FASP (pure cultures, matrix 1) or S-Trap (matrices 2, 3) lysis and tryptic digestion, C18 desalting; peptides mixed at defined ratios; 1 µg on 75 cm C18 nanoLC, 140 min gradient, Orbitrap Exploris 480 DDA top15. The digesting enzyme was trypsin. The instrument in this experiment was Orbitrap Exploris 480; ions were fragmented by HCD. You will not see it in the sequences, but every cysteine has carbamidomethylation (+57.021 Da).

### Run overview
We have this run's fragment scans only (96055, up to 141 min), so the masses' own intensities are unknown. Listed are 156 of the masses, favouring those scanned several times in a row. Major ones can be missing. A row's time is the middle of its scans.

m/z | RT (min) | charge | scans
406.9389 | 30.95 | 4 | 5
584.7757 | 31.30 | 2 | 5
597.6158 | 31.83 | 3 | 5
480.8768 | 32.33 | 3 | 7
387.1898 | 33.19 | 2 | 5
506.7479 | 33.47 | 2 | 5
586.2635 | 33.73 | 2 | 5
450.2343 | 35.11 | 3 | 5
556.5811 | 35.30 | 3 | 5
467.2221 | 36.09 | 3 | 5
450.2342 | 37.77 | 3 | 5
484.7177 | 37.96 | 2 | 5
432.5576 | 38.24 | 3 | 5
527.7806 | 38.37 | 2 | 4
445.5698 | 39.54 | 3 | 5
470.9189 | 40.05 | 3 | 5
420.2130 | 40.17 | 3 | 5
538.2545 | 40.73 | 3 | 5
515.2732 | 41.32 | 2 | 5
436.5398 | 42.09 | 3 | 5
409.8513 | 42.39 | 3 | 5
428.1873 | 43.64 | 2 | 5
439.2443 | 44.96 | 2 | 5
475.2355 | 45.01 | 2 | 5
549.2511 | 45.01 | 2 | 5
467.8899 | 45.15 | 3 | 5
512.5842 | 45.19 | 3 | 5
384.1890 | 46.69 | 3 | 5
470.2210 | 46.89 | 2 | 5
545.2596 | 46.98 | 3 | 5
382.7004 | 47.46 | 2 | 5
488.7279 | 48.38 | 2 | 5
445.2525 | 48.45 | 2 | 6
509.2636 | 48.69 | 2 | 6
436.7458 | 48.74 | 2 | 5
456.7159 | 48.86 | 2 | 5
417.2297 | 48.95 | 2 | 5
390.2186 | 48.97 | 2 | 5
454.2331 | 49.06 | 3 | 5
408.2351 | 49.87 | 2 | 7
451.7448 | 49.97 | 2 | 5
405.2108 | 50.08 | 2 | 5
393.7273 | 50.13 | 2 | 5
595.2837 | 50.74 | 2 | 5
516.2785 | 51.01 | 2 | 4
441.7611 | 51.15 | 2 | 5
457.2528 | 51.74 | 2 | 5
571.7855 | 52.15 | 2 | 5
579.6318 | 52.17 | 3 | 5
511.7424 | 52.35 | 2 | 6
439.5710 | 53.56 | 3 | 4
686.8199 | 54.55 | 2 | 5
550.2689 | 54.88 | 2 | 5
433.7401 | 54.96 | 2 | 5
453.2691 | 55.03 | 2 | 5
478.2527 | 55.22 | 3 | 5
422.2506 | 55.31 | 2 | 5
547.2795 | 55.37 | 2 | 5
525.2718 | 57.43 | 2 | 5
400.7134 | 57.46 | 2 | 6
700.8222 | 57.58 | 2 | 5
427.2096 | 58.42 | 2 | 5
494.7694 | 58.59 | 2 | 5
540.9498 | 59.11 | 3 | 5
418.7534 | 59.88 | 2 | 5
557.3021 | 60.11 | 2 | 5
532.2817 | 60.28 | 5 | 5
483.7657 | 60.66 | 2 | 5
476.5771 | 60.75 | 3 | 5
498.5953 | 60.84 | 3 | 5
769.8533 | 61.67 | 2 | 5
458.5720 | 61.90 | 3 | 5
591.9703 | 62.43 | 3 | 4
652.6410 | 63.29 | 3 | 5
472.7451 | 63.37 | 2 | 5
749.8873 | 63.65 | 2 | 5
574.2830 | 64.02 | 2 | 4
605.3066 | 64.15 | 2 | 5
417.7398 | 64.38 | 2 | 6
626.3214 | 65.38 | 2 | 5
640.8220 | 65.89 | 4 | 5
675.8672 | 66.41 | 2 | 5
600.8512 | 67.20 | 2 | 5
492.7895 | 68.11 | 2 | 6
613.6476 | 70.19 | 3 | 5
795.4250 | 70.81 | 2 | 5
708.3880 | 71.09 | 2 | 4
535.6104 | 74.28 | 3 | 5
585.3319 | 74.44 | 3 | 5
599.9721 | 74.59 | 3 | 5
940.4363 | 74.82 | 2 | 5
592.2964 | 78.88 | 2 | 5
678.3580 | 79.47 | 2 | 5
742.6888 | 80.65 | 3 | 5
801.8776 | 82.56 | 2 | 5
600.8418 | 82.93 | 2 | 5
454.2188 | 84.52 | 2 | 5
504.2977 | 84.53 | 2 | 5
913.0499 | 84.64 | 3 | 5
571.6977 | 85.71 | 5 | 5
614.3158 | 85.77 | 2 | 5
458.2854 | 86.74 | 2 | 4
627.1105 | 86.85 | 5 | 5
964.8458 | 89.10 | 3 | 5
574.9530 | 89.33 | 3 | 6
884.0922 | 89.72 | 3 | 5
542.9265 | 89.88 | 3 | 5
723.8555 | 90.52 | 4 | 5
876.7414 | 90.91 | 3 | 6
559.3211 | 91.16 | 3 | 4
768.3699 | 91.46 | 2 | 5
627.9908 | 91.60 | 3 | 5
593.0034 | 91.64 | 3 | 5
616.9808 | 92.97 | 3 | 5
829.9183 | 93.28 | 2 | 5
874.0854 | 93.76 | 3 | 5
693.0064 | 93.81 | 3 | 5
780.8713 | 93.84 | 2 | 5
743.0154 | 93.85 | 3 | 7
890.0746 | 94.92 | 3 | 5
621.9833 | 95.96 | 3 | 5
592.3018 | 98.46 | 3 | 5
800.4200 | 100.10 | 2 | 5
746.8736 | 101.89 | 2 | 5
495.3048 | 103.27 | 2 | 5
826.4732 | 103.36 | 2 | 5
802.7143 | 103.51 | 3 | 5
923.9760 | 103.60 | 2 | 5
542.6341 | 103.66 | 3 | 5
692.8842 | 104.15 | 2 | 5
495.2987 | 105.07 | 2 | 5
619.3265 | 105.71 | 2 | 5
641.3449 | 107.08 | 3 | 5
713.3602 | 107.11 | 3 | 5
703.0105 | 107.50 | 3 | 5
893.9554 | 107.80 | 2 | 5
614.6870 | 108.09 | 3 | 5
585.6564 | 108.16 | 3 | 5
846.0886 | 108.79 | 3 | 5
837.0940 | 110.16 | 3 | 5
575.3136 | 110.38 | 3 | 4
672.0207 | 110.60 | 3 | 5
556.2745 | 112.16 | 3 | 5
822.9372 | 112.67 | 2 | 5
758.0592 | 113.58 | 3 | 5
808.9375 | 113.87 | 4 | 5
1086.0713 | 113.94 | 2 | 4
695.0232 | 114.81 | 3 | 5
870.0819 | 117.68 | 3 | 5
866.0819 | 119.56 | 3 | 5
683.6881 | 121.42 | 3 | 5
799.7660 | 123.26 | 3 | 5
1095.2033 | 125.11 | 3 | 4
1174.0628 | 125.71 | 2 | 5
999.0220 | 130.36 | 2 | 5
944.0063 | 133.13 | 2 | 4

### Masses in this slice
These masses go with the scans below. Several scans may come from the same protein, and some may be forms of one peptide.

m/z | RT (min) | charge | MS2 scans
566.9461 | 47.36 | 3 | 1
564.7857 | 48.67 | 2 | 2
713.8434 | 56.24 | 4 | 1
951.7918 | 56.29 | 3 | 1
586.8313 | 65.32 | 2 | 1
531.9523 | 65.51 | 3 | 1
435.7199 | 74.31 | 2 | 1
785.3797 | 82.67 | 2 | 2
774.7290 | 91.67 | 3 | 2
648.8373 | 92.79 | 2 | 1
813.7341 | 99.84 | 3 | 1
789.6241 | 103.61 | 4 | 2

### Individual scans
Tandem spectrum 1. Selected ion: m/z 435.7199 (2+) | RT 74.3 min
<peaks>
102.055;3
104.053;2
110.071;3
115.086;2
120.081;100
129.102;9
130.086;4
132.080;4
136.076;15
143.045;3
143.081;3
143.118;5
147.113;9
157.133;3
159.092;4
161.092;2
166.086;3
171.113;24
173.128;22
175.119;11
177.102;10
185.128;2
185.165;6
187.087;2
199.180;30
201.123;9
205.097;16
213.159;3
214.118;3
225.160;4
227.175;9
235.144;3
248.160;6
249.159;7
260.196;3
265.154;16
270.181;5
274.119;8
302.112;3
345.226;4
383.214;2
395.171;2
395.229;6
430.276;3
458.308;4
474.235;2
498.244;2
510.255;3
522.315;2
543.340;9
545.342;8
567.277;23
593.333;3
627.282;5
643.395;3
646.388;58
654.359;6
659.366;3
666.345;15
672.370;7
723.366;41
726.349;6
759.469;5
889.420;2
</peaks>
Peptide call: FGVGDFTK - confident
Source protein: D-hydantoinase/dihydropyrimidinase (dht, Q1MCX3, Rhizobium johnstonii)
Identified fragments: 120.081 is imm F; 129.102 is y(1)-H2O; 130.086 is y(1)-NH3; 147.113 is y(1); 177.102 is a(2); 187.087 is b(2)-H2O; 205.097 is b(2); 214.118 is internal-GVG; 248.160 is y(2); 395.229 is y(3); 510.255 is y(4); 567.277 is y(5); 666.345 is y(6); 723.366 is y(7)

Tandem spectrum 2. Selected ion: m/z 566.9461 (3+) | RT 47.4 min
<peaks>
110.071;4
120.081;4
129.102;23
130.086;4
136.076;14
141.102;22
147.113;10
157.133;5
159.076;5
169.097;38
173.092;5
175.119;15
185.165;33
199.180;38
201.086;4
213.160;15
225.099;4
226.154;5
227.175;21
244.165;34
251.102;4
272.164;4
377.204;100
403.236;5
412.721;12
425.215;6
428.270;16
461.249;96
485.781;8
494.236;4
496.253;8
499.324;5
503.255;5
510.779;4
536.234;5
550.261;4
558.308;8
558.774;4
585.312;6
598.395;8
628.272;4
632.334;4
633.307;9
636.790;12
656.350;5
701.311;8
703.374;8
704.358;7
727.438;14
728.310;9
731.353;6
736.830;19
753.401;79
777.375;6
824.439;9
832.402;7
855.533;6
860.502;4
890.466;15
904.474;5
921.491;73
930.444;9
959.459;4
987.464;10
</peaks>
Peptide call: LLAEGNNGPEAHAYSR - confident
Source protein: D-hydantoinase/dihydropyrimidinase (dht, Q1MCX3, Rhizobium johnstonii)
Identified fragments: 110.071 is imm H; 136.076 is imm Y; 175.119 is y(1); 199.180 is a(2); 227.175 is b(2); 425.215 is y(3); 494.236 is y(9)²⁺; 496.253 is y(4); 628.272 is y(12)-NH3²⁺; 633.307 is y(5); 636.790 is y(12)²⁺; 701.311 is y(13)²⁺; 728.310 is y(14)-NH3²⁺; 736.830 is y(14)²⁺; 930.444 is y(8); 987.464 is y(9)

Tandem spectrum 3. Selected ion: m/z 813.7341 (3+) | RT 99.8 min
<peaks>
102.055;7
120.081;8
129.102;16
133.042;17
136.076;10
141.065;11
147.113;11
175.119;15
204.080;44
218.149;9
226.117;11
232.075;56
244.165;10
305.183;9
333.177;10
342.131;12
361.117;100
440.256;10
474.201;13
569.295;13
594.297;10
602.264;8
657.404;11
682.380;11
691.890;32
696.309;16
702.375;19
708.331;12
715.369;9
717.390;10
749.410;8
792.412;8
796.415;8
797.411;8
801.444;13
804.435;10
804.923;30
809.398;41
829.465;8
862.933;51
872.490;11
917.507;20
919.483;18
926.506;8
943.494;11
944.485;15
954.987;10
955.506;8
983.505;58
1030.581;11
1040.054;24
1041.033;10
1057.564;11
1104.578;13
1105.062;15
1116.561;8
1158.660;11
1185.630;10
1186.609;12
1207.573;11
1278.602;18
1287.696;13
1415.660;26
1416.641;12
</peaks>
Peptide call: CAELGALPLVHAENGDVVASMSAK - confident
Source protein: D-hydantoinase/dihydropyrimidinase (dht, Q1MCX3, Rhizobium johnstonii)
Identified fragments: 102.055 is imm E; 129.102 is y(1)-H2O; 133.042 is a(1); 147.113 is y(1); 204.080 is a(2); 218.149 is y(2); 232.075 is b(2); 305.183 is y(3); 361.117 is b(3); 474.201 is b(4); 594.297 is y(6); 602.264 is b(6); 708.331 is y(14)²⁺; 862.933 is y(17)²⁺; 919.483 is y(18)²⁺; 954.987 is y(19)²⁺; 983.505 is y(20)²⁺; 1040.054 is y(21)²⁺; 1104.578 is y(22)²⁺; 1207.573 is y(12); 1278.602 is y(13); 1415.660 is y(14)
Apparently also in the isolation window: AHNEMLLPDEATDEAVANAIDAK (3+), giving 333.177 is y(3); 696.309 is b(6); 702.375 is y(7); 801.444 is y(8); 809.398 is b(7); 872.490 is y(9); 1116.561 is y(11)

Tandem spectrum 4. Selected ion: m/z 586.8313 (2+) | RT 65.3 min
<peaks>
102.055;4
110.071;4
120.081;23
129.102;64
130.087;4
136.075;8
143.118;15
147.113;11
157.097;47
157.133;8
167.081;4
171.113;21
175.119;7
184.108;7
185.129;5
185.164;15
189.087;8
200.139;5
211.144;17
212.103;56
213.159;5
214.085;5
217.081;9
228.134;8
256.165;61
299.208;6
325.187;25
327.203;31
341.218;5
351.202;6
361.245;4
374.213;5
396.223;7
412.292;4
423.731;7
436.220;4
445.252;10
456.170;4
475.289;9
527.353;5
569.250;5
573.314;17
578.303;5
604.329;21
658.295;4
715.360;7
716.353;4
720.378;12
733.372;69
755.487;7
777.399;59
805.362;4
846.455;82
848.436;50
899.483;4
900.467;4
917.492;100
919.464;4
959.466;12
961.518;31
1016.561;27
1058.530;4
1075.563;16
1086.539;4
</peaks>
Peptide call: GVVAIEENTIK - confident
Source protein: D-hydantoinase/dihydropyrimidinase (dht, Q1MCX3, Rhizobium johnstonii)
Identified fragments: 102.055 is imm E; 129.102 is a(2); 130.087 is y(1)-NH3; 143.118 is internal-VA-CO; 147.113 is y(1); 157.097 is b(2); 157.133 is internal-AI-CO; 171.113 is internal-VA; 185.129 is internal-AI; 256.165 is b(3); 299.208 is a(4); 327.203 is b(4); 361.245 is y(3); 423.731 is y(7)²⁺; 475.289 is y(4); 604.329 is y(5); 715.360 is y(6)-H2O; 733.372 is y(6); 846.455 is y(7); 899.483 is y(8)-H2O; 900.467 is y(8)-NH3; 917.492 is y(8); 1016.561 is y(9)

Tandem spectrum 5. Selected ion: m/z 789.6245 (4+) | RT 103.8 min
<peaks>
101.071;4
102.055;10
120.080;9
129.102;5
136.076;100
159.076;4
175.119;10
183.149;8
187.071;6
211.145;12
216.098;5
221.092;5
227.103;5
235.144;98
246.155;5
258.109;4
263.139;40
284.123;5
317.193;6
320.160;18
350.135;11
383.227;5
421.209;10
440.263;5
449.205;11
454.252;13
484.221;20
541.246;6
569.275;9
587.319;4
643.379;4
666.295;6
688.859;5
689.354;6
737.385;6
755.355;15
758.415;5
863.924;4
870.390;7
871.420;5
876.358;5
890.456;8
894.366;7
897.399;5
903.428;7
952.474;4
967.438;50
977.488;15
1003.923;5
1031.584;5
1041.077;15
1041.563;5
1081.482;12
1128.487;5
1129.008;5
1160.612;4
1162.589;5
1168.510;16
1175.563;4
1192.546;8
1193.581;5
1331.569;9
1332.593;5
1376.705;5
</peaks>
Peptide call: VYGEPLIQHLTLDESEYSNPDWDHAAR - confident
Source protein: D-hydantoinase/dihydropyrimidinase (dht, Q1MCX3, Rhizobium johnstonii)
Identified fragments: 101.071 is imm Q; 102.055 is imm E; 136.076 is imm Y; 159.076 is internal-GE-CO; 175.119 is y(1); 183.149 is internal-PL-CO; 187.071 is internal-GE; 211.145 is internal-PL; 221.092 is internal-YG; 227.103 is internal-EP; 235.144 is a(2); 246.155 is y(2); 263.139 is b(2); 284.123 is internal-GEP; 317.193 is y(3); 320.160 is b(3); 350.135 is internal-YGE; 421.209 is a(4); 449.205 is b(4); 454.252 is y(4); 484.221 is y(8)²⁺; 541.246 is y(9)²⁺; 569.275 is y(5); 666.295 is y(11)²⁺; 755.355 is y(6); 870.390 is y(7); 967.438 is y(8); 1081.482 is y(9); 1128.487 is y(19)²⁺; 1168.510 is y(10); 1331.569 is y(11)

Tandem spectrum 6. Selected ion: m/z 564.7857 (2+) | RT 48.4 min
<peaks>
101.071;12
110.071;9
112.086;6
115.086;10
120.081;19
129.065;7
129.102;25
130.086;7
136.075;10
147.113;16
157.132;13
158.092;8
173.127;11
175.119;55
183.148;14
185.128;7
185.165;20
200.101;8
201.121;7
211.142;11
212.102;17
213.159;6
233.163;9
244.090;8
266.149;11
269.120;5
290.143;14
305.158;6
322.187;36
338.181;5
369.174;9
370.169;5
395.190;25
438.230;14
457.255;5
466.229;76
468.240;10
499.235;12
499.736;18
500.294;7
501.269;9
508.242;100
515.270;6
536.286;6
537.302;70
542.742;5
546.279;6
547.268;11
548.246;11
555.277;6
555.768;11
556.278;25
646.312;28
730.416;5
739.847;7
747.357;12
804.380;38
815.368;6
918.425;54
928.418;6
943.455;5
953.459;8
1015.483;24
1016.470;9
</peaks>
Peptide call: IPNGTGGLEDR - confident
Source protein: D-hydantoinase/dihydropyrimidinase (dht, Q1MCX3, Rhizobium johnstonii)
Identified fragments: 112.086 is imm R-NH3; 158.092 is y(1)-NH3; 175.119 is y(1); 183.148 is a(2); 211.142 is b(2); 212.102 is internal-PN; 290.143 is y(2); 370.169 is internal-PNGT; 466.229 is b(5)-NH3; 499.235 is y(10)-H2O²⁺; 499.736 is y(10)-NH3²⁺; 508.242 is y(10)²⁺; 556.278 is precursor-NH3²⁺; 646.312 is y(6); 747.357 is y(7); 804.380 is y(8); 918.425 is y(9); 1015.483 is y(10)

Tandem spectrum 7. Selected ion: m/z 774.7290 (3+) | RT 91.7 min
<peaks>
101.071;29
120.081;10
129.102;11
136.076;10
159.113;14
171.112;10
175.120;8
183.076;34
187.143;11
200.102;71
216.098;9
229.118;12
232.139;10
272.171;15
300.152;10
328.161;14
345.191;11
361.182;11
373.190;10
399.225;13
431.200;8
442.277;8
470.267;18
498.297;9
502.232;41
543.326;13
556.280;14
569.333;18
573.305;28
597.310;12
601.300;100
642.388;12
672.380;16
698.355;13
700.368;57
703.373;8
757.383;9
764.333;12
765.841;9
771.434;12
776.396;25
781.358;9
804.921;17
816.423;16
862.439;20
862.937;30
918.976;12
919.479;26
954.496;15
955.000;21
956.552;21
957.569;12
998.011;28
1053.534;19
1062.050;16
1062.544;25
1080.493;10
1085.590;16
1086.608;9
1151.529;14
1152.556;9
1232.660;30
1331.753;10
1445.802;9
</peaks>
Peptide call: AQQSAIDYNVFEGKEVTGLPR - confident
Source protein: D-hydantoinase/dihydropyrimidinase (dht, Q1MCX3, Rhizobium johnstonii)
Identified fragments: 101.071 is imm Q; 120.081 is imm F; 136.076 is imm Y; 175.120 is y(1); 183.076 is b(2)-NH3; 200.102 is b(2); 272.171 is y(2); 300.152 is internal-AID; 328.161 is b(3); 442.277 is y(4); 470.267 is y(9)-NH3²⁺; 543.326 is y(5); 642.388 is y(6); 771.434 is y(7); 804.921 is y(14)²⁺; 862.439 is y(15)²⁺; 862.937 is y(15)²⁺ iso1; 918.976 is y(16)²⁺; 919.479 is y(16)²⁺ iso1; 954.496 is y(17)²⁺; 955.000 is y(17)²⁺ iso1; 956.552 is y(9); 998.011 is y(18)²⁺; 1053.534 is y(19)-NH3²⁺; 1062.050 is y(19)²⁺; 1062.544 is y(19)²⁺ iso1; 1085.590 is y(10); 1232.660 is y(11)

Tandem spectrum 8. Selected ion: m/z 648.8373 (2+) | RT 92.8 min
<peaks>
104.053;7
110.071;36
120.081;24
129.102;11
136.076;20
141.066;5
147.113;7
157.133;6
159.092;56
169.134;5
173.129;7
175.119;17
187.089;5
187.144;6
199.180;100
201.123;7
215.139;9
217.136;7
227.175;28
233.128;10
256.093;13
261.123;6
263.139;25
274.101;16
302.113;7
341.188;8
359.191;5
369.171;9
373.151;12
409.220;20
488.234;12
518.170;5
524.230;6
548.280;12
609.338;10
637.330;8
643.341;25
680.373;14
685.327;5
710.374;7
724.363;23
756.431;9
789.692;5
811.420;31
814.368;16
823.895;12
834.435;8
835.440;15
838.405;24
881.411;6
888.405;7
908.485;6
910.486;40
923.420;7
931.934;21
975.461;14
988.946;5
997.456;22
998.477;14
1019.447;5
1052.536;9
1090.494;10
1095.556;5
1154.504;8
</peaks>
Peptide call: N[+0.9840]GTIVTADLTYK - fairly confident
Source protein: D-hydantoinase/dihydropyrimidinase (dht, Q1MCX3, Rhizobium johnstonii)
Identified fragments: 129.102 is y(1)-H2O; 136.076 is imm Y; 147.113 is y(1); 256.093 is b(3)-H2O; 274.101 is b(3); 710.374 is y(6); 811.420 is y(7); 910.486 is y(8)

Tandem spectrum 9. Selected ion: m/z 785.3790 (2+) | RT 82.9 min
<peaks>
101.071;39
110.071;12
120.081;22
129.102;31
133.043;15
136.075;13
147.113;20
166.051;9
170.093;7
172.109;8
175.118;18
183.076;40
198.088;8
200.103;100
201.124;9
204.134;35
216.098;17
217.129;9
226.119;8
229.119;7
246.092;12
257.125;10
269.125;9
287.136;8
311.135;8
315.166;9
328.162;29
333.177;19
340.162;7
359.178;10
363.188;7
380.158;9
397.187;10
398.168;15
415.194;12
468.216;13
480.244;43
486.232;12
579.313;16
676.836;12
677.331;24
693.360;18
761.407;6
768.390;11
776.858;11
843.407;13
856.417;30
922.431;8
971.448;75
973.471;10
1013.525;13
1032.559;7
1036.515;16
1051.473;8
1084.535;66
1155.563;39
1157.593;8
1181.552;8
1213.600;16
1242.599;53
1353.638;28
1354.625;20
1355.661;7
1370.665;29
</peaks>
Relative to scan 7, this peptide measures about 752.42 Da lighter. Shared peaks include that scan's b(2) and b(3). Shifted by that mass: that scan's y(9) to 204.134 (y(2) here), y(10) to 333.177 (y(3) here), y(11) to 480.244 (y(4) here).
Peptide call: AQQSAIDYNVFEGK - confident
Source protein: D-hydantoinase/dihydropyrimidinase (dht, Q1MCX3, Rhizobium johnstonii)
Identified fragments: 101.071 is imm Q; 120.081 is imm F; 129.102 is y(1)-H2O; 136.075 is imm Y; 147.113 is y(1); 172.109 is a(2); 183.076 is b(2)-NH3; 198.088 is internal-QS-H2O; 200.103 is b(2); 201.124 is internal-ID-CO; 204.134 is y(2); 216.098 is internal-QS; 229.119 is internal-ID; 257.125 is internal-QQ; 269.125 is internal-QSA-H2O; 287.136 is internal-QSA; 311.135 is b(3)-NH3; 315.166 is y(3)-H2O; 328.162 is b(3); 333.177 is y(3); 397.187 is b(4)-H2O; 398.168 is b(4)-NH3; 415.194 is b(4); 468.216 is b(5)-H2O; 480.244 is y(4); 486.232 is b(5); 579.313 is y(5); 676.836 is y(12)-H2O²⁺; 693.360 is y(6); 776.858 is precursor-NH3²⁺; 856.417 is y(7); 971.448 is y(8); 1084.535 is y(9); 1155.563 is y(10); 1242.599 is y(11); 1353.638 is y(12)-NH3; 1370.665 is y(12)

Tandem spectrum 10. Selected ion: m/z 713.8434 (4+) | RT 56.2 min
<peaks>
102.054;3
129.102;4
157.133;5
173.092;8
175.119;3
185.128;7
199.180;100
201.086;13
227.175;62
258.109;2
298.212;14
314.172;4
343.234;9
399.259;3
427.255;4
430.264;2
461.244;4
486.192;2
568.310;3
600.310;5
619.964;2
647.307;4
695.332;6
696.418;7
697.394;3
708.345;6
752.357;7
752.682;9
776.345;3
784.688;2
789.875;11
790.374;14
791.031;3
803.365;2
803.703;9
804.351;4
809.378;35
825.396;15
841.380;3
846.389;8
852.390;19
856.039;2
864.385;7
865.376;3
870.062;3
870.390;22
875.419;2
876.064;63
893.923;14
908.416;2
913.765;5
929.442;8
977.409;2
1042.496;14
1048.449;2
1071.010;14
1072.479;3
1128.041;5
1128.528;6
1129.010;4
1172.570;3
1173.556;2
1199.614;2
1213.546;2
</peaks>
Relative to scan 2, this peptide measures about 1153.53 Da heavier. The peaks in common include scan 2's b(2) and y(1). Shifted by that mass, divided by the ion's charge: that scan's y(9)²⁺ to 1071.010 (y(20)²⁺ here), y(12)²⁺ to 1213.546 (y(23)²⁺ here).
Peptide call: LLAEGNNGPEAHAYSRPAEVEGEATNR - confident
Source protein: D-hydantoinase/dihydropyrimidinase (dht, Q1MCX3, Rhizobium johnstonii)
Identified fragments: 102.054 is imm E; 157.133 is internal-LA-CO; 173.092 is internal-AT; 175.119 is y(1); 185.128 is internal-LA; 199.180 is a(2); 201.086 is internal-AE; 227.175 is b(2); 258.109 is internal-AEG; 298.212 is b(3); 314.172 is internal-LAE; 399.259 is a(4); 427.255 is b(4); 461.244 is y(4); 619.964 is y(17)³⁺; 647.307 is y(6); 695.332 is y(19)³⁺; 708.345 is y(13)²⁺; 752.357 is y(21)³⁺; 776.345 is y(7); 789.875 is y(14)²⁺; 790.374 is y(22)³⁺; 809.378 is y(23)³⁺; 825.396 is y(15)²⁺; 852.390 is y(24)³⁺; 875.419 is y(8); 876.064 is y(25)³⁺; 893.923 is y(16)²⁺; 913.765 is y(26)³⁺; 929.442 is y(17)²⁺; 1042.496 is y(19)²⁺; 1071.010 is y(20)²⁺; 1128.041 is y(21)²⁺; 1172.570 is y(11); 1213.546 is y(23)²⁺

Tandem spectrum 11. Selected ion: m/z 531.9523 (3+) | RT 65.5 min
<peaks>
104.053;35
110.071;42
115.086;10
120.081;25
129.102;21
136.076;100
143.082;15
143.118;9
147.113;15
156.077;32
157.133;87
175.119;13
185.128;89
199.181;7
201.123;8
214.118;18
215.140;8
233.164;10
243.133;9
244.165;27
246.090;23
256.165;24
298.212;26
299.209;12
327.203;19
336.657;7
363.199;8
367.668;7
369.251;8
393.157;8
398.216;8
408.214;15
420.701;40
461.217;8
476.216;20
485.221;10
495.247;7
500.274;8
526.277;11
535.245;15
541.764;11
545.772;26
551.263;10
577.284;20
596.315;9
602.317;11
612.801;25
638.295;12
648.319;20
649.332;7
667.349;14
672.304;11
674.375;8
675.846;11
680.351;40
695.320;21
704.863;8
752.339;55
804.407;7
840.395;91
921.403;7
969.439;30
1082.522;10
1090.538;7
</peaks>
Peptide call: no peptide assigned
Part of the spectrum fits: FLHAGPGYGGSCFPK (3+), giving 147.113 is y(1); 244.165 is y(2); 398.216 is b(3); 526.277 is b(5); 551.263 is y(4); 638.295 is y(5); 680.351 is b(7); 695.320 is y(6); 752.339 is y(7)

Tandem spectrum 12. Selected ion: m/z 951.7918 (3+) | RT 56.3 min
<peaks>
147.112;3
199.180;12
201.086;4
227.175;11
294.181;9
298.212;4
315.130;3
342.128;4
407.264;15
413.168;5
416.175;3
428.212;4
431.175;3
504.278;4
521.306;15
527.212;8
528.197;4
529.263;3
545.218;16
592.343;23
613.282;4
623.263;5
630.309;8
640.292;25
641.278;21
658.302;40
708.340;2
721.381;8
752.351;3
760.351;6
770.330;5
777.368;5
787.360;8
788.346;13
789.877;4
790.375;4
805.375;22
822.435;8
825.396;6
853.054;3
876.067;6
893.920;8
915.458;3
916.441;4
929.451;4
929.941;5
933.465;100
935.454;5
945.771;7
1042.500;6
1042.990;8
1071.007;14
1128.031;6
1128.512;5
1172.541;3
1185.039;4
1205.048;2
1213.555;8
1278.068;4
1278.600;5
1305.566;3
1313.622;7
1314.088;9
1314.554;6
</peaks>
Peptide call: LLAEGNNGPEAHAYSRPAEVEGEATNR with an M+1 precursor - confident
Source protein: D-hydantoinase/dihydropyrimidinase (dht, Q1MCX3, Rhizobium johnstonii)
Identified fragments: 199.180 is a(2); 227.175 is b(2); 298.212 is b(3); 416.175 is internal-EATN; 708.340 is y(13)²⁺; 752.351 is b(8)-NH3; 789.877 is y(14)²⁺; 790.375 is y(14)²⁺ iso1; 825.396 is y(15)²⁺; 876.067 is y(25)³⁺; 893.920 is y(16)²⁺; 916.441 is b(18)-NH3²⁺; 929.451 is y(17)²⁺; 945.771 is precursor-NH3³⁺; 1042.500 is y(19)²⁺; 1071.007 is y(20)²⁺; 1128.031 is y(21)²⁺; 1172.541 is y(11); 1185.039 is y(22)²⁺; 1205.048 is y(23)-NH3²⁺; 1213.555 is y(23)²⁺; 1278.068 is y(24)²⁺; 1313.622 is y(25)²⁺

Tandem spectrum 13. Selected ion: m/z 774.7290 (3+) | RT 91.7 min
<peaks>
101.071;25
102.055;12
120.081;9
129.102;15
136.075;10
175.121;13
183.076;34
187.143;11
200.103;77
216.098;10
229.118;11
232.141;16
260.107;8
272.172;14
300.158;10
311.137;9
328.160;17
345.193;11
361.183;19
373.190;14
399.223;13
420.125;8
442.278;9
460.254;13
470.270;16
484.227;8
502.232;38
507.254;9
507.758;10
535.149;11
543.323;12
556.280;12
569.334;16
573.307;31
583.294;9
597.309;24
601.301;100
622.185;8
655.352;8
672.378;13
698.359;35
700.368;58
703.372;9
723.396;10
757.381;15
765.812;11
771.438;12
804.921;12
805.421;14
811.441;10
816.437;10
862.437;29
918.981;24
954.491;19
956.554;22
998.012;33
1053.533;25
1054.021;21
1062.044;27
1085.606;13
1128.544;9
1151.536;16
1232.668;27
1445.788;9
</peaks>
The same precursor as scan 7 and at about the same time. The peaks in common include scan 7's y(10), y(11), y(14)²⁺, y(15)²⁺, y(16)²⁺, y(17)²⁺, y(18)²⁺ and y(19)²⁺.
Peptide call: AQQSAIDYNVFEGKEVTGLPR - confident
Source protein: D-hydantoinase/dihydropyrimidinase (dht, Q1MCX3, Rhizobium johnstonii)
Identified fragments: 101.071 is imm Q; 102.055 is imm E; 120.081 is imm F; 136.075 is imm Y; 175.121 is y(1); 183.076 is b(2)-NH3; 200.103 is b(2); 216.098 is internal-QS; 229.118 is internal-ID; 272.172 is y(2); 300.158 is internal-AID; 311.137 is b(3)-NH3; 328.160 is b(3); 442.278 is y(4); 470.270 is y(9)-NH3²⁺; 543.323 is y(5); 723.396 is y(13)²⁺; 771.438 is y(7); 804.921 is y(14)²⁺; 805.421 is y(14)²⁺ iso1; 862.437 is y(15)²⁺; 918.981 is y(16)²⁺; 954.491 is y(17)²⁺; 956.554 is y(9); 998.012 is y(18)²⁺; 1053.533 is y(19)-NH3²⁺; 1062.044 is y(19)²⁺; 1085.606 is y(10); 1232.668 is y(11); 1445.788 is y(13)

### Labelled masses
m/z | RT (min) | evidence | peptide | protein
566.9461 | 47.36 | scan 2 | LLAEGNNGPEAHAYSR | dht
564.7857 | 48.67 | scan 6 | IPNGTGGLEDR | dht
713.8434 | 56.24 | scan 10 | LLAEGNNGPEAHAYSRPAEVEGEATNR | dht
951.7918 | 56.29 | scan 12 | LLAEGNNGPEAHAYSRPAEVEGEATNR with an M+1 precursor | dht
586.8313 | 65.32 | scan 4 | GVVAIEENTIK | dht
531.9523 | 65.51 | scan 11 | unknown | -
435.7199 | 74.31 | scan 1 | FGVGDFTK | dht
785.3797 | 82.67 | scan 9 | AQQSAIDYNVFEGK | dht
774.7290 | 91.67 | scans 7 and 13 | AQQSAIDYNVFEGKEVTGLPR | dht
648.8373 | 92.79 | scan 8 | N[+0.9840]GTIVTADLTYK | dht
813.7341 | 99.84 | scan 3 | CAELGALPLVHAENGDVVASMSAK | dht
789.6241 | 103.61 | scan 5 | VYGEPLIQHLTLDESEYSNPDWDHAAR | dht

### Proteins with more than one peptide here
- Scans 1, 2, 3, 4, 5, 6, 7, 8, 9, 10, 12 and 13: 10 peptides of D-hydantoinase/dihydropyrimidinase (dht, Q1MCX3, Rhizobium johnstonii). These scans cover residues 7-18, 170-220, 256-282, 324-342, 405-425 and 431-441 of its 484 residues.